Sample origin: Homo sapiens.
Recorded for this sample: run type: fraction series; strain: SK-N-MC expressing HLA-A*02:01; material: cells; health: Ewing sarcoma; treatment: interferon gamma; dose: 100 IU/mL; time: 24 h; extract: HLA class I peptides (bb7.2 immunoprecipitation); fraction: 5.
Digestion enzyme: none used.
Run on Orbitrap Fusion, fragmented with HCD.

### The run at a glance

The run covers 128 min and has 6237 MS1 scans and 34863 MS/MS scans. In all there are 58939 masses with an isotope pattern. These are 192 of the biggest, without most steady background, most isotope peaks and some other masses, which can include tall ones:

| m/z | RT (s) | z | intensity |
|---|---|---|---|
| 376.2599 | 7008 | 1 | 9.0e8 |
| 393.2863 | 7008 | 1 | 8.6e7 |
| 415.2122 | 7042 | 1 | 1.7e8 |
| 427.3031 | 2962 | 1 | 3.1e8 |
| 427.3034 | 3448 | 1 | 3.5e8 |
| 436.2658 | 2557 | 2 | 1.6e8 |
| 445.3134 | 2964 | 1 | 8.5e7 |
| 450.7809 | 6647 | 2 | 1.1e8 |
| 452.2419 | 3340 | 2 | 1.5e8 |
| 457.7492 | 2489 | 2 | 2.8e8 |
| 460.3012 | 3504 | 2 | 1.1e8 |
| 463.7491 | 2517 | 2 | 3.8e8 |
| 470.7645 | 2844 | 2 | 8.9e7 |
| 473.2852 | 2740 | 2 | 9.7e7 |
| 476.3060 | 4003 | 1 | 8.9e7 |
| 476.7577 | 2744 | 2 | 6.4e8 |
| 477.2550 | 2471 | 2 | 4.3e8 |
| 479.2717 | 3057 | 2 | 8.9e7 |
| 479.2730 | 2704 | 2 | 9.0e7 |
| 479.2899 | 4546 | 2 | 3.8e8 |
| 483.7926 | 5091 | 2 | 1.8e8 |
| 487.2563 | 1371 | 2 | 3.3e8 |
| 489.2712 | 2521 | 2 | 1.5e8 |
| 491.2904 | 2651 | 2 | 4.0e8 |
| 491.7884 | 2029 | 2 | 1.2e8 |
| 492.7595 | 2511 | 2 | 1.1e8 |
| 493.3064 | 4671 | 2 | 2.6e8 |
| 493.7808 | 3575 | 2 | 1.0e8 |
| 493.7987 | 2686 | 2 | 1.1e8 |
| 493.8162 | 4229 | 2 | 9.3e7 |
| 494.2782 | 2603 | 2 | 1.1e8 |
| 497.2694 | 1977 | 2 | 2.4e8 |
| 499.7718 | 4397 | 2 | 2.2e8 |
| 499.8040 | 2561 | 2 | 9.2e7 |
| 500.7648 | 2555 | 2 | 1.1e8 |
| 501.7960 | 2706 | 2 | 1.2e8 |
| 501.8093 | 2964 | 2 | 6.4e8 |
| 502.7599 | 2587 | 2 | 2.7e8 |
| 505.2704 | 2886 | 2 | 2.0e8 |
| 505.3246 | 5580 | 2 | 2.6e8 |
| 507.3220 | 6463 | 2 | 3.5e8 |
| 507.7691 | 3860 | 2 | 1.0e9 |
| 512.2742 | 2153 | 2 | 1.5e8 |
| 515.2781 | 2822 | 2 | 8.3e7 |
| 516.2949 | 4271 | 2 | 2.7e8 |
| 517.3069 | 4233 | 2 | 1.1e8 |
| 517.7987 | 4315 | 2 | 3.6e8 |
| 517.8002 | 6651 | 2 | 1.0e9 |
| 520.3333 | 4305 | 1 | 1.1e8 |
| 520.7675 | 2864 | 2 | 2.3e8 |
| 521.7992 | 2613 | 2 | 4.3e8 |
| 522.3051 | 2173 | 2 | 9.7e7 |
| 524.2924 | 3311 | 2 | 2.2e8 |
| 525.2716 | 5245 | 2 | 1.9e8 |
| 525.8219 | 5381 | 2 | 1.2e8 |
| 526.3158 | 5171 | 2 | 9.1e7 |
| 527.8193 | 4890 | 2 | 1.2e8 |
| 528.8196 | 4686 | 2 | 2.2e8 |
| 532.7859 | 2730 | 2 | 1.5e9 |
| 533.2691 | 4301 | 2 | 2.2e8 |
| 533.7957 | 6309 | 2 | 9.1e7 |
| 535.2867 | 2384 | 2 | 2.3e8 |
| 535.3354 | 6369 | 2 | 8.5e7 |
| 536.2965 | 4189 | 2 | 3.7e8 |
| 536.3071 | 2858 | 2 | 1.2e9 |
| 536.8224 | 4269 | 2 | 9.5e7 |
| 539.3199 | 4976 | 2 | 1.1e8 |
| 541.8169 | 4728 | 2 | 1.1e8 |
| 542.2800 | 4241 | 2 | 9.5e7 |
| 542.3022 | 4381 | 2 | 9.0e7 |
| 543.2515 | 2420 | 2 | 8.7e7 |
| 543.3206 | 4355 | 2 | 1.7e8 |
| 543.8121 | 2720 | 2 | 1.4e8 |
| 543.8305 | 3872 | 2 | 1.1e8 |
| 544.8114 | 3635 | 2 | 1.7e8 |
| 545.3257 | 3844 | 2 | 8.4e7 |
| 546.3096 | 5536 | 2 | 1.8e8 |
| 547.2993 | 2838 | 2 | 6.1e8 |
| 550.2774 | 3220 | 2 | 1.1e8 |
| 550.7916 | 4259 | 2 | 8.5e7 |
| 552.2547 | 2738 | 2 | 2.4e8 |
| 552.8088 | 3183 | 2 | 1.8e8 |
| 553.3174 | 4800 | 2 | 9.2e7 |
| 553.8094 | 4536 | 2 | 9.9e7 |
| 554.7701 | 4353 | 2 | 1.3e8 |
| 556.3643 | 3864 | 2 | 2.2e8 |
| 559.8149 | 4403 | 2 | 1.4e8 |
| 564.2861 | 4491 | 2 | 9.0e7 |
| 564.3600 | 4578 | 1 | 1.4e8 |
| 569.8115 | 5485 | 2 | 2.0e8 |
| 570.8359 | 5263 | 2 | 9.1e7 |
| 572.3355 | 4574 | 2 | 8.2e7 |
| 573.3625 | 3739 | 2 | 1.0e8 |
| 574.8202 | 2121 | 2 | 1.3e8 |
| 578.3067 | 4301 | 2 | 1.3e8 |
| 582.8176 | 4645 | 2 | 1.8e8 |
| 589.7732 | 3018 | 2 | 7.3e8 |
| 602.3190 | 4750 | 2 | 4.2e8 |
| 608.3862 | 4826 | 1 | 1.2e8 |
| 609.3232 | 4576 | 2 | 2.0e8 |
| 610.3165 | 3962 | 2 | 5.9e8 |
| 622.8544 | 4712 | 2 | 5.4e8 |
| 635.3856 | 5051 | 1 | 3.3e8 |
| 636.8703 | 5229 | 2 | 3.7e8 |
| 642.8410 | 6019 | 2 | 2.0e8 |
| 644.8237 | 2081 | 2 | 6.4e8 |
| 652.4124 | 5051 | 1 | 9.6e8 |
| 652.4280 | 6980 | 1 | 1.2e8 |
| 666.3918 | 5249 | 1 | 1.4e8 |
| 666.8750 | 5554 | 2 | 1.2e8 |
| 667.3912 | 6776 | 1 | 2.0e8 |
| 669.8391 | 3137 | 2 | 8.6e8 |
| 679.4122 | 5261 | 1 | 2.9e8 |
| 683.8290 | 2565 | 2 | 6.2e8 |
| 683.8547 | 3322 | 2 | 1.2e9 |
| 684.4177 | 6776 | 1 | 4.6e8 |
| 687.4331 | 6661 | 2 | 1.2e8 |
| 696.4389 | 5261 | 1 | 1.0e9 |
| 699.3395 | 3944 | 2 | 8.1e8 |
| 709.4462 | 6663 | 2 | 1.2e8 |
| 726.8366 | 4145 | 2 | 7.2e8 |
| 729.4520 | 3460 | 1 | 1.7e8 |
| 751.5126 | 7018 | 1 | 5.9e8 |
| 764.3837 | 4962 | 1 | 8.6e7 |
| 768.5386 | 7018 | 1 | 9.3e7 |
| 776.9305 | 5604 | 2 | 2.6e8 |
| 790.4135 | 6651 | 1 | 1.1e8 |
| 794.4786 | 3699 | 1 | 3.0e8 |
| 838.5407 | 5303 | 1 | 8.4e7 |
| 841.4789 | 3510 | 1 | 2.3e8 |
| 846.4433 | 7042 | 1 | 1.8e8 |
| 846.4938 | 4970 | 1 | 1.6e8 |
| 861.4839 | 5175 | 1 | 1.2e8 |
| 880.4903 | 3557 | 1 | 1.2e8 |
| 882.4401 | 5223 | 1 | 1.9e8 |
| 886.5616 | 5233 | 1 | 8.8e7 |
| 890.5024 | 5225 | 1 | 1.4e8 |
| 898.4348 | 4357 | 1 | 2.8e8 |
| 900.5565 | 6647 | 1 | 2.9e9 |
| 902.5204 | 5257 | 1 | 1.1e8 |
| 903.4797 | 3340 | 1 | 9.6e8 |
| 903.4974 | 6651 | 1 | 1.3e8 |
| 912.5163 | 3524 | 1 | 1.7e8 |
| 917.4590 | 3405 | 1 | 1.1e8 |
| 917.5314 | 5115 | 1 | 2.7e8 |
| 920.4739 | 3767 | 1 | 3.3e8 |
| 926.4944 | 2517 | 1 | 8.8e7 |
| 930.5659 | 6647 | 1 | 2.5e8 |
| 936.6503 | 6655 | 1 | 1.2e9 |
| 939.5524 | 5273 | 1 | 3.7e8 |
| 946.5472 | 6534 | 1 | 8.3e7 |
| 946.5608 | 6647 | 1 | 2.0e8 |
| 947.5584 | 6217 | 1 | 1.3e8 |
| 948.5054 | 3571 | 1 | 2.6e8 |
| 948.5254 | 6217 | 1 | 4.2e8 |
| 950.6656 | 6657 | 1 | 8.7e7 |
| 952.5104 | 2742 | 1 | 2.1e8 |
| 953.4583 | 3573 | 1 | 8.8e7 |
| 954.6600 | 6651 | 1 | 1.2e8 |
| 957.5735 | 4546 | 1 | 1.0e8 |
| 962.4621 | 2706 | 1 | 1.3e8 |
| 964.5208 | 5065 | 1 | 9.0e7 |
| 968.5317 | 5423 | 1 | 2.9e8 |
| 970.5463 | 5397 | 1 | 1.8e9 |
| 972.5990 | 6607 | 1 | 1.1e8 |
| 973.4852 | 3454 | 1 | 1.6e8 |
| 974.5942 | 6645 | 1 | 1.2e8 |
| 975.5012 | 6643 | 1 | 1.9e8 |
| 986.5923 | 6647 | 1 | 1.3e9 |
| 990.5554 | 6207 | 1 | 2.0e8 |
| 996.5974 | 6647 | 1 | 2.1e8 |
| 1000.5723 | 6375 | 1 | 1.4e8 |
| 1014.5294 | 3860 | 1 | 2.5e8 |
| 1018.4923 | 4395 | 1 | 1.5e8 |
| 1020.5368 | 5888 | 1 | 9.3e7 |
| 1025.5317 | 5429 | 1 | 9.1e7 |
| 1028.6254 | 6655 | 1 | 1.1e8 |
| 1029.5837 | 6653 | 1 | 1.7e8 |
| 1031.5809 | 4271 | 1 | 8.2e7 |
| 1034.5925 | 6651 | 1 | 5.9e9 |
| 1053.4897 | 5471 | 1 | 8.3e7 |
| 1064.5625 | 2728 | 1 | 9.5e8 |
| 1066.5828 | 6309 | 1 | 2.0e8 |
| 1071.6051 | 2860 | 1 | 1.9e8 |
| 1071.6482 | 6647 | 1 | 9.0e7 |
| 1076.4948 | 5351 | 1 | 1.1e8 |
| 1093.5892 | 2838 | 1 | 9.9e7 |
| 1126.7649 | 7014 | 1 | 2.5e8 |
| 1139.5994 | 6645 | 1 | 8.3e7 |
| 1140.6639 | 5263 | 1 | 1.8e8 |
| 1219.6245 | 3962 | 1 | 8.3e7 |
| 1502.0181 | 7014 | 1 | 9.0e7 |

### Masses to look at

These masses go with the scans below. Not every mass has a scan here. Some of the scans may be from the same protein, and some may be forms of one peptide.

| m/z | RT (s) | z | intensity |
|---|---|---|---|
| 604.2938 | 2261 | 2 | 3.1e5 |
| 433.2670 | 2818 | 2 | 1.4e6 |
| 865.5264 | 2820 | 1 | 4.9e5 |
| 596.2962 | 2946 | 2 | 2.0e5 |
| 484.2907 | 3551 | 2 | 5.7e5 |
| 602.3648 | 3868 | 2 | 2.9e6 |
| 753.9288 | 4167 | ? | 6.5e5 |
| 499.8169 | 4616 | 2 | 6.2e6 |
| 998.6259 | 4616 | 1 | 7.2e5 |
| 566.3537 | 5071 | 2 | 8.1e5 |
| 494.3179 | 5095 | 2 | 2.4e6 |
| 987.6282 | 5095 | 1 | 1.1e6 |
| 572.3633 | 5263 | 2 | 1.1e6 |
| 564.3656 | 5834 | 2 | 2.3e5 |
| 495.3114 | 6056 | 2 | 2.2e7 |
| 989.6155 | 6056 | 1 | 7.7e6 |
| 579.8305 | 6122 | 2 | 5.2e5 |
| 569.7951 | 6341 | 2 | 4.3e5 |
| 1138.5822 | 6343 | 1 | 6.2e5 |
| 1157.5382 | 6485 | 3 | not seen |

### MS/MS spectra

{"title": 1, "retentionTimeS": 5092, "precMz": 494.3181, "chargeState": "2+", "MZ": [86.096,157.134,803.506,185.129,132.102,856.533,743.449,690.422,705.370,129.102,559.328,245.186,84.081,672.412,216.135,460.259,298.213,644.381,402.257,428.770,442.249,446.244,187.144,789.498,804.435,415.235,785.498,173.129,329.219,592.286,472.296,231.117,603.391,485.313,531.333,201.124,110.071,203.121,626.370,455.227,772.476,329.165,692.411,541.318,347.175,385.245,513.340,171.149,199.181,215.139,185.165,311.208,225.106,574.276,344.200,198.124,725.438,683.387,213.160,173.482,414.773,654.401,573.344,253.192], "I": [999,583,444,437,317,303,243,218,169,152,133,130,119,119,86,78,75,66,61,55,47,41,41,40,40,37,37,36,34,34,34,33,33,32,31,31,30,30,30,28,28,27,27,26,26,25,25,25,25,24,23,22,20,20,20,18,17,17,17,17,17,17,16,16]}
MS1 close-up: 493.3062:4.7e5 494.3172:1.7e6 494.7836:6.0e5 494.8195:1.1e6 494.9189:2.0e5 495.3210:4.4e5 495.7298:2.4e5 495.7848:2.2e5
First choice: ALLSKMVLI (confidence 0.99)
Peak labels: [(132.102, "y1 +I"), (245.186, "y2 +L"), (603.391, "y5 +KMV"), (690.422, "y6 +S"), (803.506, "y7 +L"), (402.257, "y7^2"), (185.129, "b2 +AL"), (298.213, "b3 +L"), (385.245, "b4 +S"), (513.340, "b5 +K"), (644.381, "b6 +M"), (743.449, "b7 +V"), (856.533, "b8 +L"), (428.770, "b8^2"), (672.412, "y6-H2O"), (785.498, "y7-H2O"), (626.370, "b6-H2O"), (725.438, "b7-H2O"), (157.134, "a2"), (485.313, "p-H2O^2"), (173.129, "int. LS-CO"), (185.165, "int. VL-CO"), (198.124, "int. SK-H2O"), (201.124, "int. LS"), (203.121, "int. MV-CO"), (213.160, "int. VL"), (216.135, "int. SK"), (231.117, "int. MV"), (311.208, "int. LSK-H2O"), (329.165, "int. SKM-H2O"), (329.219, "int. LSK"), (344.200, "int. MVL"), (347.175, "int. SKM"), (446.244, "int. SKMV"), (460.259, "int. LSKM"), (472.296, "int. KMVL"), (84.081, "imm. K-NH3"), (86.096, "imm. L/I")]

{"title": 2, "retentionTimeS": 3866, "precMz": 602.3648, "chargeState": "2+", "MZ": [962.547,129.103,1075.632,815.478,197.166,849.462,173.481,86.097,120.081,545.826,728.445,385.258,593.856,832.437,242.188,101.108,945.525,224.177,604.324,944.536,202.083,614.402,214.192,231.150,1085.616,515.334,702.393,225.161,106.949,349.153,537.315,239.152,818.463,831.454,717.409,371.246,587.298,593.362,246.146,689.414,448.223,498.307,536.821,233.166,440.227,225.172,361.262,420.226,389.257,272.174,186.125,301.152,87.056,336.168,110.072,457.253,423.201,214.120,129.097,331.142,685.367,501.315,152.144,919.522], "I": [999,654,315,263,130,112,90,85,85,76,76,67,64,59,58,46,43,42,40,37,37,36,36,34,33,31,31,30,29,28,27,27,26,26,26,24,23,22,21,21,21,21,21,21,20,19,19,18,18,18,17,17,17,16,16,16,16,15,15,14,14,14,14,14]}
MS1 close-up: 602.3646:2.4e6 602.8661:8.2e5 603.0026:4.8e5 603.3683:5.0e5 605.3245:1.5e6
First choice: KIFSNVRINL (confidence 0.99)
Peak labels: [(246.146, "y2 +NL"), (515.334, "y4 +RI"), (614.402, "y5 +V"), (728.445, "y6 +N"), (815.478, "y7 +S"), (962.547, "y8 +F"), (1075.632, "y9 +I"), (242.188, "b2 +KI"), (389.257, "b3 +F"), (536.821, "b9^2"), (498.307, "y4-NH3"), (944.536, "y8-H2O"), (945.525, "y8-NH3"), (224.177, "b2-H2O"), (225.161, "b2-NH3"), (371.246, "b3-H2O"), (101.108, "a1"), (214.192, "a2"), (361.262, "a3"), (593.362, "p-H2O^2"), (593.856, "p-NH3^2"), (186.125, "int. NV-CO"), (202.083, "int. SN"), (214.120, "int. NV"), (301.152, "int. SNV"), (331.142, "int. FSN-H2O"), (349.153, "int. FSN"), (448.223, "int. FSNV"), (457.253, "int. SNVR"), (86.097, "imm. L/I"), (87.056, "imm. N"), (120.081, "imm. F")]

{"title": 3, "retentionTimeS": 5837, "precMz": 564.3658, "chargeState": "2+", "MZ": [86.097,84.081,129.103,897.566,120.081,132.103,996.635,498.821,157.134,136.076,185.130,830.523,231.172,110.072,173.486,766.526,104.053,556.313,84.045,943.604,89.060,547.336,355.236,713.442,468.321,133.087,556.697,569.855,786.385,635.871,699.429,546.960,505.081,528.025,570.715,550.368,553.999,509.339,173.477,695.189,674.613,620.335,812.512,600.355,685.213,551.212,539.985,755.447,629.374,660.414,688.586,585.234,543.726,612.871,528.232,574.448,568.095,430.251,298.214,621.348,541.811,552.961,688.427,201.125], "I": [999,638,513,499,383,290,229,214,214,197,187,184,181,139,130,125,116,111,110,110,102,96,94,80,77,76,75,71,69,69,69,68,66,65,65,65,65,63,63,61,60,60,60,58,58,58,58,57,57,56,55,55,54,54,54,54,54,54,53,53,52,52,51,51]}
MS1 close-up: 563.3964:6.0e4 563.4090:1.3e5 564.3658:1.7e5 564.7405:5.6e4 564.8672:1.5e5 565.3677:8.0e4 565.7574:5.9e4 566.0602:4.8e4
First choice: ALIGIKGLMVL (confidence 0.99)
Peak labels: [(132.103, "y1 +L"), (231.172, "y2 +V"), (660.414, "y6"), (830.523, "y8 +GI"), (943.604, "y9 +I"), (185.130, "b2 +AL"), (298.214, "b3 +I"), (355.236, "b4 +G"), (468.321, "b5 +I"), (766.526, "b8 +KGL"), (897.566, "b9 +M"), (996.635, "b10 +V"), (498.821, "b10^2"), (157.134, "a2"), (430.251, "int. KGLM"), (84.081, "imm. K-NH3"), (86.097, "imm. L/I"), (104.053, "imm. M")]

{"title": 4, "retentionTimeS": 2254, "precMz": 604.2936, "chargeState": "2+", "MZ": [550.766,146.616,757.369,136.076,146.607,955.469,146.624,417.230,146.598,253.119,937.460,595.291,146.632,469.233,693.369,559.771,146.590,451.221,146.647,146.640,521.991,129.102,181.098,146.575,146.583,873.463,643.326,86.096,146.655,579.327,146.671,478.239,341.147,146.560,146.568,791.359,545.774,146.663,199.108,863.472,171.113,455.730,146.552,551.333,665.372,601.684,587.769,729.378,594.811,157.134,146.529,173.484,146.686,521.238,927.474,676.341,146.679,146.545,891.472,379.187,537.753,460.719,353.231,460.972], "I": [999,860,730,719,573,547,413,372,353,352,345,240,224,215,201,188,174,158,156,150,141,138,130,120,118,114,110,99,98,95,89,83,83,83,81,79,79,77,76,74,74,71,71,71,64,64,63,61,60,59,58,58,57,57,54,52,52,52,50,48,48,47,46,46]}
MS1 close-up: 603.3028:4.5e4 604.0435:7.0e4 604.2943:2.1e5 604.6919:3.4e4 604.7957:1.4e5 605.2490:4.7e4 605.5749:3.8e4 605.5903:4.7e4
First choice: RLM[+15.9949]PENPTYA (confidence 0.99)
Peak labels: [(253.119, "y2 +YA"), (451.221, "y4 +PT"), (791.359, "y7 +PEN"), (417.230, "b3 +RLM[+15.9949]"), (643.326, "b5 +PE"), (757.369, "b6 +N"), (379.187, "b6^2"), (955.469, "b8 +PT"), (478.239, "b8^2"), (559.771, "b9^2 +Y"), (353.231, "b3-CH4SO"), (579.327, "b5-CH4SO"), (693.369, "b6-CH4SO"), (891.472, "b8-CH4SO"), (937.460, "b8-H2O"), (469.233, "b8-H2O^2"), (550.766, "b9-H2O^2"), (729.378, "a6"), (927.474, "a8"), (595.291, "p-H2O^2"), (171.113, "int. PT-CO"), (181.098, "int. PT-H2O"), (199.108, "int. PT"), (341.147, "int. PEN"), (86.096, "imm. L/I"), (136.076, "imm. Y")]

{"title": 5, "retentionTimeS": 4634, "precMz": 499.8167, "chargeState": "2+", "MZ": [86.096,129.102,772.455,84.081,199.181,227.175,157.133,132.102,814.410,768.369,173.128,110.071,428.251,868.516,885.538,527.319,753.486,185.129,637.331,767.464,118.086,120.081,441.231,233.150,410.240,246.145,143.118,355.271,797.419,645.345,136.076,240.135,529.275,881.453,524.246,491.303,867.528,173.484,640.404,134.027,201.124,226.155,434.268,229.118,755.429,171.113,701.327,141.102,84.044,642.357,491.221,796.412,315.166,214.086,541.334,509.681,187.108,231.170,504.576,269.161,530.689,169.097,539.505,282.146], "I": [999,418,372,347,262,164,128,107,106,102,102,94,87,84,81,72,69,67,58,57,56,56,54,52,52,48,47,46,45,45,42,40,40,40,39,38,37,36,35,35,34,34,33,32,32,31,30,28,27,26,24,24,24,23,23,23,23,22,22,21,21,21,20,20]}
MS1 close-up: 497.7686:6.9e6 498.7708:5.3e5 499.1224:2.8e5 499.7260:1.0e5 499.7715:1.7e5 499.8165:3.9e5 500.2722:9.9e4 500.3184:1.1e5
First choice: ILGEKLVNL (confidence 0.95)
Peak labels: [(132.102, "y1 +L"), (246.145, "y2 +N"), (772.455, "y7"), (885.538, "y8 +L"), (227.175, "b2 +IL"), (541.334, "b5 +GEK"), (753.486, "b7 +LV"), (867.528, "b8 +N"), (434.268, "b8^2"), (229.118, "y2-NH3"), (755.429, "y7-NH3"), (868.516, "y8-NH3"), (199.181, "a2"), (491.303, "p-NH3^2"), (143.118, "int. LG-CO"), (171.113, "int. LG"), (315.166, "int. GEK"), (428.251, "int. LGEK"), (84.044, "imm. E-H2O"), (84.081, "imm. K-NH3"), (86.096, "imm. L/I")]

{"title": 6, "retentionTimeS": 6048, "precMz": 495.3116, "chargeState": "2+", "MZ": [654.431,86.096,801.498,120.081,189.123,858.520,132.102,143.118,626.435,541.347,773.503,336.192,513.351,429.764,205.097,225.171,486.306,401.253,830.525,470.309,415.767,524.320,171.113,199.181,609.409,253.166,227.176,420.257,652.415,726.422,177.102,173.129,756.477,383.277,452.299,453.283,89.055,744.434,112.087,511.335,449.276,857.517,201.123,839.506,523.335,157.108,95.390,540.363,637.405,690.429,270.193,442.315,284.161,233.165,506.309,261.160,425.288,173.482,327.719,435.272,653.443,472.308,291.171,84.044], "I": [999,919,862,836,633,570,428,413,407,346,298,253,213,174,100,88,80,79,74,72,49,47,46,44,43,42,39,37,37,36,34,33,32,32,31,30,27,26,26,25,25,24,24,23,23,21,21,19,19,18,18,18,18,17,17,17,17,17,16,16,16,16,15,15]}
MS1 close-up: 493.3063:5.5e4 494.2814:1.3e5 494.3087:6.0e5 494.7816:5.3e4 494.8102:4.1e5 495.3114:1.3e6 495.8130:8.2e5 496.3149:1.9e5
First choice: RLLSALFGI (confidence 0.99)
Peak labels: [(132.102, "y1 +I"), (189.123, "y2 +G"), (336.192, "y3 +F"), (449.276, "y4 +L"), (270.193, "b2 +RL"), (383.277, "b3 +L"), (470.309, "b4 +S"), (541.347, "b5 +A"), (654.431, "b6 +L"), (327.719, "b6^2"), (801.498, "b7 +F"), (401.253, "b7^2"), (858.520, "b8 +G"), (429.764, "b8^2"), (171.113, "y2-H2O"), (253.166, "b2-NH3"), (452.299, "b4-H2O"), (453.283, "b4-NH3"), (523.335, "b5-H2O"), (524.320, "b5-NH3"), (637.405, "b6-NH3"), (442.315, "a4"), (513.351, "a5"), (626.435, "a6"), (773.503, "a7"), (830.525, "a8"), (486.306, "p-H2O^2"), (173.129, "int. LS-CO"), (177.102, "int. FG-CO"), (199.181, "int. LL-CO"), (201.123, "int. LS"), (205.097, "int. FG"), (227.176, "int. LL"), (233.165, "int. LF-CO"), (261.160, "int. LF"), (86.096, "imm. L/I"), (112.087, "imm. R-NH3"), (120.081, "imm. F")]

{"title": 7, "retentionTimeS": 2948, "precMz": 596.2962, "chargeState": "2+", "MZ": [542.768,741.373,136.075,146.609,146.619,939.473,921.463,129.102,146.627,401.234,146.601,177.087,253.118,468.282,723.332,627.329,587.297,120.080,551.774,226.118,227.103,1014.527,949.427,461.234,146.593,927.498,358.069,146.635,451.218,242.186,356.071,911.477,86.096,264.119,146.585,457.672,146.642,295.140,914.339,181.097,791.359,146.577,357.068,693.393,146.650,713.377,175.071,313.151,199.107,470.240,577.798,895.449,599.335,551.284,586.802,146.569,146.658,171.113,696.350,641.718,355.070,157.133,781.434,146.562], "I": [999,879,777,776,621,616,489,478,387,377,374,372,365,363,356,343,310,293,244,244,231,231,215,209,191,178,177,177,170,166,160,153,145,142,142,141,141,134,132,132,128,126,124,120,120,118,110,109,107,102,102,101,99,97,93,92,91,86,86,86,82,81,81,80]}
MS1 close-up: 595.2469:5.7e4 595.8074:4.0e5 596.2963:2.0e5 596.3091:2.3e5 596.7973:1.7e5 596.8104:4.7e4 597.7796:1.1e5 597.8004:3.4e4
Relative to scan 4, this peptide measures about 15.99 Da lighter. Recurring here: that scan's y2, y4 and y7. Moved by the same mass, divided by the ion's charge: scan 4's b3 to 401.234, b5 to 627.329, b6 to 741.373, b8 to 939.473, b8^2 to 470.240.
First choice: RLMPENPTYA (confidence 0.99)
Peak labels: [(253.118, "y2 +YA"), (451.218, "y4 +PT"), (791.359, "y7 +PEN"), (401.234, "b3 +RLM"), (627.329, "b5 +PE"), (741.373, "b6 +N"), (939.473, "b8 +PT"), (470.240, "b8^2"), (551.774, "b9^2 +Y"), (921.463, "b8-H2O"), (461.234, "b8-H2O^2"), (542.768, "b9-H2O^2"), (599.335, "a5"), (713.377, "a6"), (911.477, "a8"), (295.140, "int. NPT-H2O"), (313.151, "int. NPT"), (86.096, "imm. L/I"), (136.075, "imm. Y")]
Apparently also in the isolation window: KLPEPQSFSSA [z=2] - y2 177.087, b2 242.186, y3 264.119, b4 468.282, b6 693.393, y7 723.332, b8 927.498, y9 949.427, b9 1014.527

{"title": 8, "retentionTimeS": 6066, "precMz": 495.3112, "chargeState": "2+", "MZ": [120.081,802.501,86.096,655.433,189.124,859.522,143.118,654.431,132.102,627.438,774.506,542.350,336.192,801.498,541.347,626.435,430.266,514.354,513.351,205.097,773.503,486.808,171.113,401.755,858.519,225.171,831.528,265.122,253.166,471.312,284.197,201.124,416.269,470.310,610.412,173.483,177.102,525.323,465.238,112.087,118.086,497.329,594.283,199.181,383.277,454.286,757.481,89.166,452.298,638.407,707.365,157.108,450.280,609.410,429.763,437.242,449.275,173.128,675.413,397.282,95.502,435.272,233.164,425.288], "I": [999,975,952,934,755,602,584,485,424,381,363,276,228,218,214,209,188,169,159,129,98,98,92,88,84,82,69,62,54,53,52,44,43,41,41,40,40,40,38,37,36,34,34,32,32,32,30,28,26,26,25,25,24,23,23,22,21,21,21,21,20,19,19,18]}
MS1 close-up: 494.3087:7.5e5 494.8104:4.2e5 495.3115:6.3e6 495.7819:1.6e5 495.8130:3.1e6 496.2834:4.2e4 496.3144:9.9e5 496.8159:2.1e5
Same precursor as scan 6 and at about the same time. The peaks in common include scan 6's b6, b7, b8, b8^2, y1, y2, y3 and y4.
First choice: RLLSALFGI (confidence 0.99)
Peak labels: [(132.102, "y1 +I"), (189.124, "y2 +G"), (336.192, "y3 +F"), (449.275, "y4 +L"), (383.277, "b3 +RLL"), (470.310, "b4 +S"), (541.347, "b5 +A"), (654.431, "b6 +L"), (801.498, "b7 +F"), (858.519, "b8 +G"), (429.763, "b8^2"), (253.166, "b2-NH3"), (452.298, "b4-H2O"), (513.351, "a5"), (626.435, "a6"), (773.503, "a7"), (173.128, "int. LS-CO"), (177.102, "int. FG-CO"), (201.124, "int. LS"), (205.097, "int. FG"), (86.096, "imm. L/I"), (112.087, "imm. R-NH3"), (120.081, "imm. F")]
Apparently also in the isolation window: GLLLESIM[+15.9949]V [z=2] - y1 118.086, b2 171.113, y2 265.122, b3 284.197, b4 397.282, y4 465.238, y5 594.283, y6 707.365

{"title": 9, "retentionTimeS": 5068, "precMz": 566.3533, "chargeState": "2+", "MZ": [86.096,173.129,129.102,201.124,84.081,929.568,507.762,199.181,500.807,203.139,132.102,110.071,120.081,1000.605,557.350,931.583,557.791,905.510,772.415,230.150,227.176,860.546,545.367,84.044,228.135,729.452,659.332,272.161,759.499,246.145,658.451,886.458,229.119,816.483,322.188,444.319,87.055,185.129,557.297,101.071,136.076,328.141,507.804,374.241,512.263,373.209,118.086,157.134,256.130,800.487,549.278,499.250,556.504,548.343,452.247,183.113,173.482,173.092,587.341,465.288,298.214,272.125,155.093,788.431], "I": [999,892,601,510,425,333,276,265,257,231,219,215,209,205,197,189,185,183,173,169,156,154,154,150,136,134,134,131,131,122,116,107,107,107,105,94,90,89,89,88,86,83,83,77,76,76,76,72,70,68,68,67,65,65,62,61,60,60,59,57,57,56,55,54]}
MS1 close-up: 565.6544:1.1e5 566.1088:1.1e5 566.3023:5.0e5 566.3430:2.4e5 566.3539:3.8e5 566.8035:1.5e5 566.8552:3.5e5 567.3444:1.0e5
First choice: SLATTLTKIAL (confidence 0.99)
Peak labels: [(132.102, "y1 +L"), (203.139, "y2 +A"), (444.319, "y4 +KI"), (545.367, "y5 +T"), (658.451, "y6 +L"), (759.499, "y7 +T"), (860.546, "y8 +T"), (931.583, "y9 +A"), (201.124, "b2 +SL"), (272.161, "b3 +A"), (373.209, "b4 +T"), (587.341, "b6 +TL"), (816.483, "b8 +TK"), (929.568, "b9 +I"), (465.288, "b9^2"), (1000.605, "b10 +A"), (500.807, "b10^2"), (185.129, "y2-H2O"), (298.214, "y3-H2O"), (183.113, "b2-H2O"), (173.129, "a2"), (557.350, "p-H2O^2"), (173.092, "int. AT"), (230.150, "int. TK"), (84.081, "imm. K-NH3"), (86.096, "imm. L/I")]

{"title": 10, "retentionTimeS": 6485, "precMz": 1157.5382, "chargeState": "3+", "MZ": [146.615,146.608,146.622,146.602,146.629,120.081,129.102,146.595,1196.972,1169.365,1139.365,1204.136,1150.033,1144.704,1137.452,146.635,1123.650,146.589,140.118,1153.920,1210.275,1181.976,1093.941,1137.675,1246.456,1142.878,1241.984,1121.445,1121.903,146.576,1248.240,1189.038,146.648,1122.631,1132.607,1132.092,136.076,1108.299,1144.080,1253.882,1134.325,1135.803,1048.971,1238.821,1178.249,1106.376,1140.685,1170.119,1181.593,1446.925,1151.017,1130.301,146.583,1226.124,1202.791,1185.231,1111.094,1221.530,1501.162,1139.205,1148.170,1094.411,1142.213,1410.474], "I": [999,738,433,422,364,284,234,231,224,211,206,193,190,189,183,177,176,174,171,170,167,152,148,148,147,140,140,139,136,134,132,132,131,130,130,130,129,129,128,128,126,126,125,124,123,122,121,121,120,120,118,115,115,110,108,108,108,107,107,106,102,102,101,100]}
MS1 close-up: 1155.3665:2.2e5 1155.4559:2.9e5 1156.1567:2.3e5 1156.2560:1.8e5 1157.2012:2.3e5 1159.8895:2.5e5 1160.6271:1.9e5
First choice: unknown

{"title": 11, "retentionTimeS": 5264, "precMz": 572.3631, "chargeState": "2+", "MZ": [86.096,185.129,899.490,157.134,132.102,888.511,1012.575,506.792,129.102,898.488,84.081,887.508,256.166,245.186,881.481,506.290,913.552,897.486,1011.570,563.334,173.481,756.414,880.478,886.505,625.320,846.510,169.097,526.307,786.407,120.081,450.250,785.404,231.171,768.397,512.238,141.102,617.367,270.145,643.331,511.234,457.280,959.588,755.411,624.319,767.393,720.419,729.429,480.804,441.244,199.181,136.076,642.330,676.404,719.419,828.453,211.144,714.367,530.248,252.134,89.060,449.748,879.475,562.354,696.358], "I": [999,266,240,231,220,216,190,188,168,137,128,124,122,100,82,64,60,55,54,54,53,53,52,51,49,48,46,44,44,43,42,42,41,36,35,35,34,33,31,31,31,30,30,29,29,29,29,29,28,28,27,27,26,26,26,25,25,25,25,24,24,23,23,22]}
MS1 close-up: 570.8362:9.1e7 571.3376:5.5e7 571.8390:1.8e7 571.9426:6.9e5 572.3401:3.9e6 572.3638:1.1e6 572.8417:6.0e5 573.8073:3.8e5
Relative to scan 3, this peptide measures about 15.99 Da heavier. Recurring here: scan 3's b2, y1 and y2. Moved by the same mass: that scan's b9 to 913.552, y6 to 676.404, y8 to 846.510, y9 to 959.588.
First choice: ALIGIKGLM[+15.9949]VL (confidence 0.99)
Peak labels: [(132.102, "y1 +L"), (231.171, "y2 +V"), (676.404, "y6"), (846.510, "y8 +GI"), (959.588, "y9 +I"), (185.129, "b2 +AL"), (913.552, "b9"), (457.280, "b9^2"), (157.134, "a2"), (84.081, "imm. K-NH3"), (86.096, "imm. L/I")]

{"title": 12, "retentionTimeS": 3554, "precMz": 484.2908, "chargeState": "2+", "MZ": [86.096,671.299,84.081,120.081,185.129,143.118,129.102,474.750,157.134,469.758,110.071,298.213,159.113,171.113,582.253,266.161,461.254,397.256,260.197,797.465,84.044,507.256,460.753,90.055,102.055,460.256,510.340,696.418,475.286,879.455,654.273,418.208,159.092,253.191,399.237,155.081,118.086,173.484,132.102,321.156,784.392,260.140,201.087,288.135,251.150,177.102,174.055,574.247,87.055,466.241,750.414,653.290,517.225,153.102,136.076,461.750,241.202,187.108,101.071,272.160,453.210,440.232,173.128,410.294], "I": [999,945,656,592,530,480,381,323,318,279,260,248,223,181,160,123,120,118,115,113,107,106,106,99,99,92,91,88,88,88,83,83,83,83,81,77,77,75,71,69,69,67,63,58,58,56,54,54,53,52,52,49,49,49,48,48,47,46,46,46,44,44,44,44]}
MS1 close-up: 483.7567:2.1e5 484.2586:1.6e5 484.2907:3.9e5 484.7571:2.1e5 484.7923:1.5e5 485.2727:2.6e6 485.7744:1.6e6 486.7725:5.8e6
First choice: GLTWIHKL (confidence 0.95)
Peak labels: [(132.102, "y1 +L"), (260.197, "y2 +K"), (397.256, "y3 +H"), (510.340, "y4 +I"), (696.418, "y5 +W"), (797.465, "y6 +T"), (399.237, "y6^2"), (171.113, "b2 +GL"), (272.160, "b3 +T"), (153.102, "b2-H2O"), (440.232, "b4-H2O"), (143.118, "a2"), (475.286, "p-H2O^2"), (84.081, "imm. K-NH3"), (86.096, "imm. L/I"), (110.071, "imm. H"), (159.092, "imm. W")]

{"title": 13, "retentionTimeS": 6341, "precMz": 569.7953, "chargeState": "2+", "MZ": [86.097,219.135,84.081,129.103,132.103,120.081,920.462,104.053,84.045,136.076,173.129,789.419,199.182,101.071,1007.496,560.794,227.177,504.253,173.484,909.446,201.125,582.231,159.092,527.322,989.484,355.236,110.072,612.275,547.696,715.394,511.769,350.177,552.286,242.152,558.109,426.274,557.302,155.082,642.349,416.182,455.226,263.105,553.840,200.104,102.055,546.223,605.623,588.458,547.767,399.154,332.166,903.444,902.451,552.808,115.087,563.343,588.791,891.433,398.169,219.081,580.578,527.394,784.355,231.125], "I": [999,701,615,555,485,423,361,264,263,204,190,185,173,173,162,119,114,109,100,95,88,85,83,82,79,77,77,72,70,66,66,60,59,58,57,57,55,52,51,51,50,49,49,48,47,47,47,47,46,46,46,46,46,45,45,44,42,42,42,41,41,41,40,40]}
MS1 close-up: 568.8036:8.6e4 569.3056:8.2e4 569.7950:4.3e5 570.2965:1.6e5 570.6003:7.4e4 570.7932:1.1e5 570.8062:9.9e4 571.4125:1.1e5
First choice: LLQATDFMSL (confidence 0.99)
Peak labels: [(132.103, "y1 +L"), (219.135, "y2 +S"), (350.177, "y3 +M"), (612.275, "y5 +DF"), (784.355, "y7 +AT"), (227.177, "b2 +LL"), (355.236, "b3 +Q"), (426.274, "b4 +A"), (527.322, "b5 +T"), (642.349, "b6 +D"), (789.419, "b7 +F"), (920.462, "b8 +M"), (1007.496, "b9 +S"), (201.125, "y2-H2O"), (332.166, "y3-H2O"), (902.451, "b8-H2O"), (989.484, "b9-H2O"), (199.182, "a2"), (560.794, "p-H2O^2"), (200.104, "int. QA"), (219.081, "int. MS"), (242.152, "int. LQ"), (263.105, "int. DF"), (416.182, "int. QATD"), (84.045, "imm. Q-NH3"), (86.097, "imm. L/I"), (101.071, "imm. Q"), (104.053, "imm. M"), (120.081, "imm. F")]

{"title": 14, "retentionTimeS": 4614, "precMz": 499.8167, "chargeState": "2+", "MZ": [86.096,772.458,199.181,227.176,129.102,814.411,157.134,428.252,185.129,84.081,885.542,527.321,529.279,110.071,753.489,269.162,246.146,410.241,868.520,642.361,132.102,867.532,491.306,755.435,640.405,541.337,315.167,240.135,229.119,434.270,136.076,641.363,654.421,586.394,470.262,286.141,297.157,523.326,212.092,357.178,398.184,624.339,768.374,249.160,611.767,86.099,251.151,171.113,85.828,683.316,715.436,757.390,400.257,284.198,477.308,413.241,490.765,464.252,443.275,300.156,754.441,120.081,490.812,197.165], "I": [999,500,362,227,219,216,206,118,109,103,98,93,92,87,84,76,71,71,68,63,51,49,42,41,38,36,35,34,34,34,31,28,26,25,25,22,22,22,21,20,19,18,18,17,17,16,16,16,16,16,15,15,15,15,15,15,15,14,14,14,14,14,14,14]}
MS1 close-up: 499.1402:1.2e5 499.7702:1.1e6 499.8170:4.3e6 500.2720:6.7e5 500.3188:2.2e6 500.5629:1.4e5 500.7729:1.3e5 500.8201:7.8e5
The same precursor as scan 5 and at about the same time. Shared peaks include scan 5's b5, b7, b8, b8^2, y1, y2, y7 and y8.
First choice: ILGEKLVNL (confidence 0.99)
Peak labels: [(132.102, "y1 +L"), (246.146, "y2 +N"), (586.394, "y5 +KLV"), (715.436, "y6 +E"), (772.458, "y7 +G"), (885.542, "y8 +L"), (443.275, "y8^2"), (227.176, "b2 +IL"), (284.198, "b3 +G"), (413.241, "b4 +E"), (541.337, "b5 +K"), (654.421, "b6 +L"), (753.489, "b7 +V"), (867.532, "b8 +N"), (434.270, "b8^2"), (229.119, "y2-NH3"), (754.441, "y7-H2O"), (755.435, "y7-NH3"), (868.520, "y8-NH3"), (523.326, "b5-H2O"), (199.181, "a2"), (490.812, "p-H2O^2"), (491.306, "p-NH3^2"), (171.113, "int. LG"), (297.157, "int. GEK-H2O"), (300.156, "int. LGE"), (315.167, "int. GEK"), (428.252, "int. LGEK"), (84.081, "imm. K-NH3"), (86.096, "imm. L/I")]

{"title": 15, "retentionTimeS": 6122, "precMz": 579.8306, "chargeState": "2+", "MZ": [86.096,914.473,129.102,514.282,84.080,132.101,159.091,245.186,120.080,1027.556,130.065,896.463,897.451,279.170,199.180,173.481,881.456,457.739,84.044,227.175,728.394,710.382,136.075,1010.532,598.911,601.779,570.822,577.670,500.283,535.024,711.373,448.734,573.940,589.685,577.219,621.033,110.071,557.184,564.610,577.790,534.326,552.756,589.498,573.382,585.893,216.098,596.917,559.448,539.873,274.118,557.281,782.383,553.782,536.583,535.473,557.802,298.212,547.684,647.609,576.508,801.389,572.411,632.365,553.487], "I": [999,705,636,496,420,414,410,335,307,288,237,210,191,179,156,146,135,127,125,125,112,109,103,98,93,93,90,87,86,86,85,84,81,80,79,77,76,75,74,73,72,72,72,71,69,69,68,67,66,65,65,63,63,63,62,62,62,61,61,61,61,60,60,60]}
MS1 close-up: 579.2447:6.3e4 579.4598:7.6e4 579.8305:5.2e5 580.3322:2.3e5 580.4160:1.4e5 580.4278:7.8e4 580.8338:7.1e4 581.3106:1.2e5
First choice: LLAQNTSWLL (confidence 0.99)
Peak labels: [(132.101, "y1 +L"), (245.186, "y2 +L"), (227.175, "b2 +LL"), (298.212, "b3 +A"), (728.394, "b7"), (914.473, "b8 +W"), (1027.556, "b9 +L"), (500.283, "y4-H2O"), (710.382, "b7-H2O"), (711.373, "b7-NH3"), (896.463, "b8-H2O"), (897.451, "b8-NH3"), (1010.532, "b9-NH3"), (199.180, "a2"), (570.822, "p-H2O^2"), (216.098, "int. NT"), (274.118, "int. SW"), (84.044, "imm. Q-NH3"), (86.096, "imm. L/I"), (159.091, "imm. W")]

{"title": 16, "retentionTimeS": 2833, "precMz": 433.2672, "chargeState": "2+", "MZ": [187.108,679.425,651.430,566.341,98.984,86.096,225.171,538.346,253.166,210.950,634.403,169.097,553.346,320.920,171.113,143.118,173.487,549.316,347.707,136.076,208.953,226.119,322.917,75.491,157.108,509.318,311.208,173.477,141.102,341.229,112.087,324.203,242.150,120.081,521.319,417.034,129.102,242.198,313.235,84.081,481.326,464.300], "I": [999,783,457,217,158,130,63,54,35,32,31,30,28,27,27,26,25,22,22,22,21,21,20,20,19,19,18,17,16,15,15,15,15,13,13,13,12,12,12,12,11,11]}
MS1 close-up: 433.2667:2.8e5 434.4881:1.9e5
First choice: RLAPAGIPA (confidence 0.95)
Peak labels: [(187.108, "y2 +PA"), (341.229, "b3 +RLA"), (509.318, "b5 +PA"), (566.341, "b6 +G"), (679.425, "b7 +I"), (169.097, "y2-H2O"), (253.166, "b2-NH3"), (324.203, "b3-NH3"), (549.316, "b6-NH3"), (242.198, "a2"), (313.235, "a3"), (481.326, "a5"), (538.346, "a6"), (651.430, "a7"), (143.118, "int. GI-CO"), (171.113, "int. GI"), (226.119, "int. PAG"), (242.150, "int. AGI"), (86.096, "imm. L/I"), (112.087, "imm. R-NH3")]

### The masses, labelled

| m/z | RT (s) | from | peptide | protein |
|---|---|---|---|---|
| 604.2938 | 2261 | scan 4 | RLM[+15.9949]PENPTYA | LTN1 |
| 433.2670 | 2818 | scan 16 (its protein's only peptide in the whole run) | RLAPAGIPA | SPINT1 (rests on one peptide) |
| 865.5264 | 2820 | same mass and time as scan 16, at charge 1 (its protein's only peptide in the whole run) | RLAPAGIPA | SPINT1 (rests on one peptide) |
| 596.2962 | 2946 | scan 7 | RLMPENPTYA | LTN1 |
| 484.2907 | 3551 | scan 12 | GLTWIHKL | NUP88 |
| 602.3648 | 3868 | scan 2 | KIFSNVRINL | CAV1 |
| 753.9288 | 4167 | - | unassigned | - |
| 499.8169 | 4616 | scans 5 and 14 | ILGEKLVNL | LTN1 |
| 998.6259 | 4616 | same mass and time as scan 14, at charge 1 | ILGEKLVNL | LTN1 |
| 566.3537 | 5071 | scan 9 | SLATTLTKIAL | COPB1 |
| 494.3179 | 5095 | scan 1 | ALLSKMVLI | LTN1 |
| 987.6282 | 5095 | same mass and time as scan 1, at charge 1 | ALLSKMVLI | LTN1 |
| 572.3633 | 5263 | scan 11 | ALIGIKGLM[+15.9949]VL | NUP88 |
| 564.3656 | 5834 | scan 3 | ALIGIKGLMVL | NUP88 |
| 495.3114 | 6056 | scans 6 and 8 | RLLSALFGI | CAV1 |
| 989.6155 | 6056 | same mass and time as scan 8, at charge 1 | RLLSALFGI | CAV1 |
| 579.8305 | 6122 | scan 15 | LLAQNTSWLL | THY1 |
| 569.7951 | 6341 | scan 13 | LLQATDFMSL | THY1 |
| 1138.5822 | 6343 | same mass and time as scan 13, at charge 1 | LLQATDFMSL | THY1 |
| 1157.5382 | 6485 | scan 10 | unassigned | - |

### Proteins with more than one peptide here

- Scans 1, 4, 5, 7 and 14: 3 peptides of E3 ubiquitin-protein ligase listerin (LTN1, O94822). These scans cover residues 740-748, 1002-1010 and 1518-1527 of its 1766 residues.
- Scans 2, 6 and 8: 2 peptides of Caveolin-1 (CAV1, Q03135). These scans cover residues 101-109 and 165-174 of its 178 residues.
- Scans 3, 11 and 12: 2 peptides of Nuclear pore complex protein Nup88 (NUP88, Q99567). These scans cover residues 124-134 and 417-424 of its 741 residues.
- Scans 13 and 15: 2 peptides of Thy-1 membrane glycoprotein (THY1, P04216). These scans cover residues 135-144 and 152-161 of its 161 residues.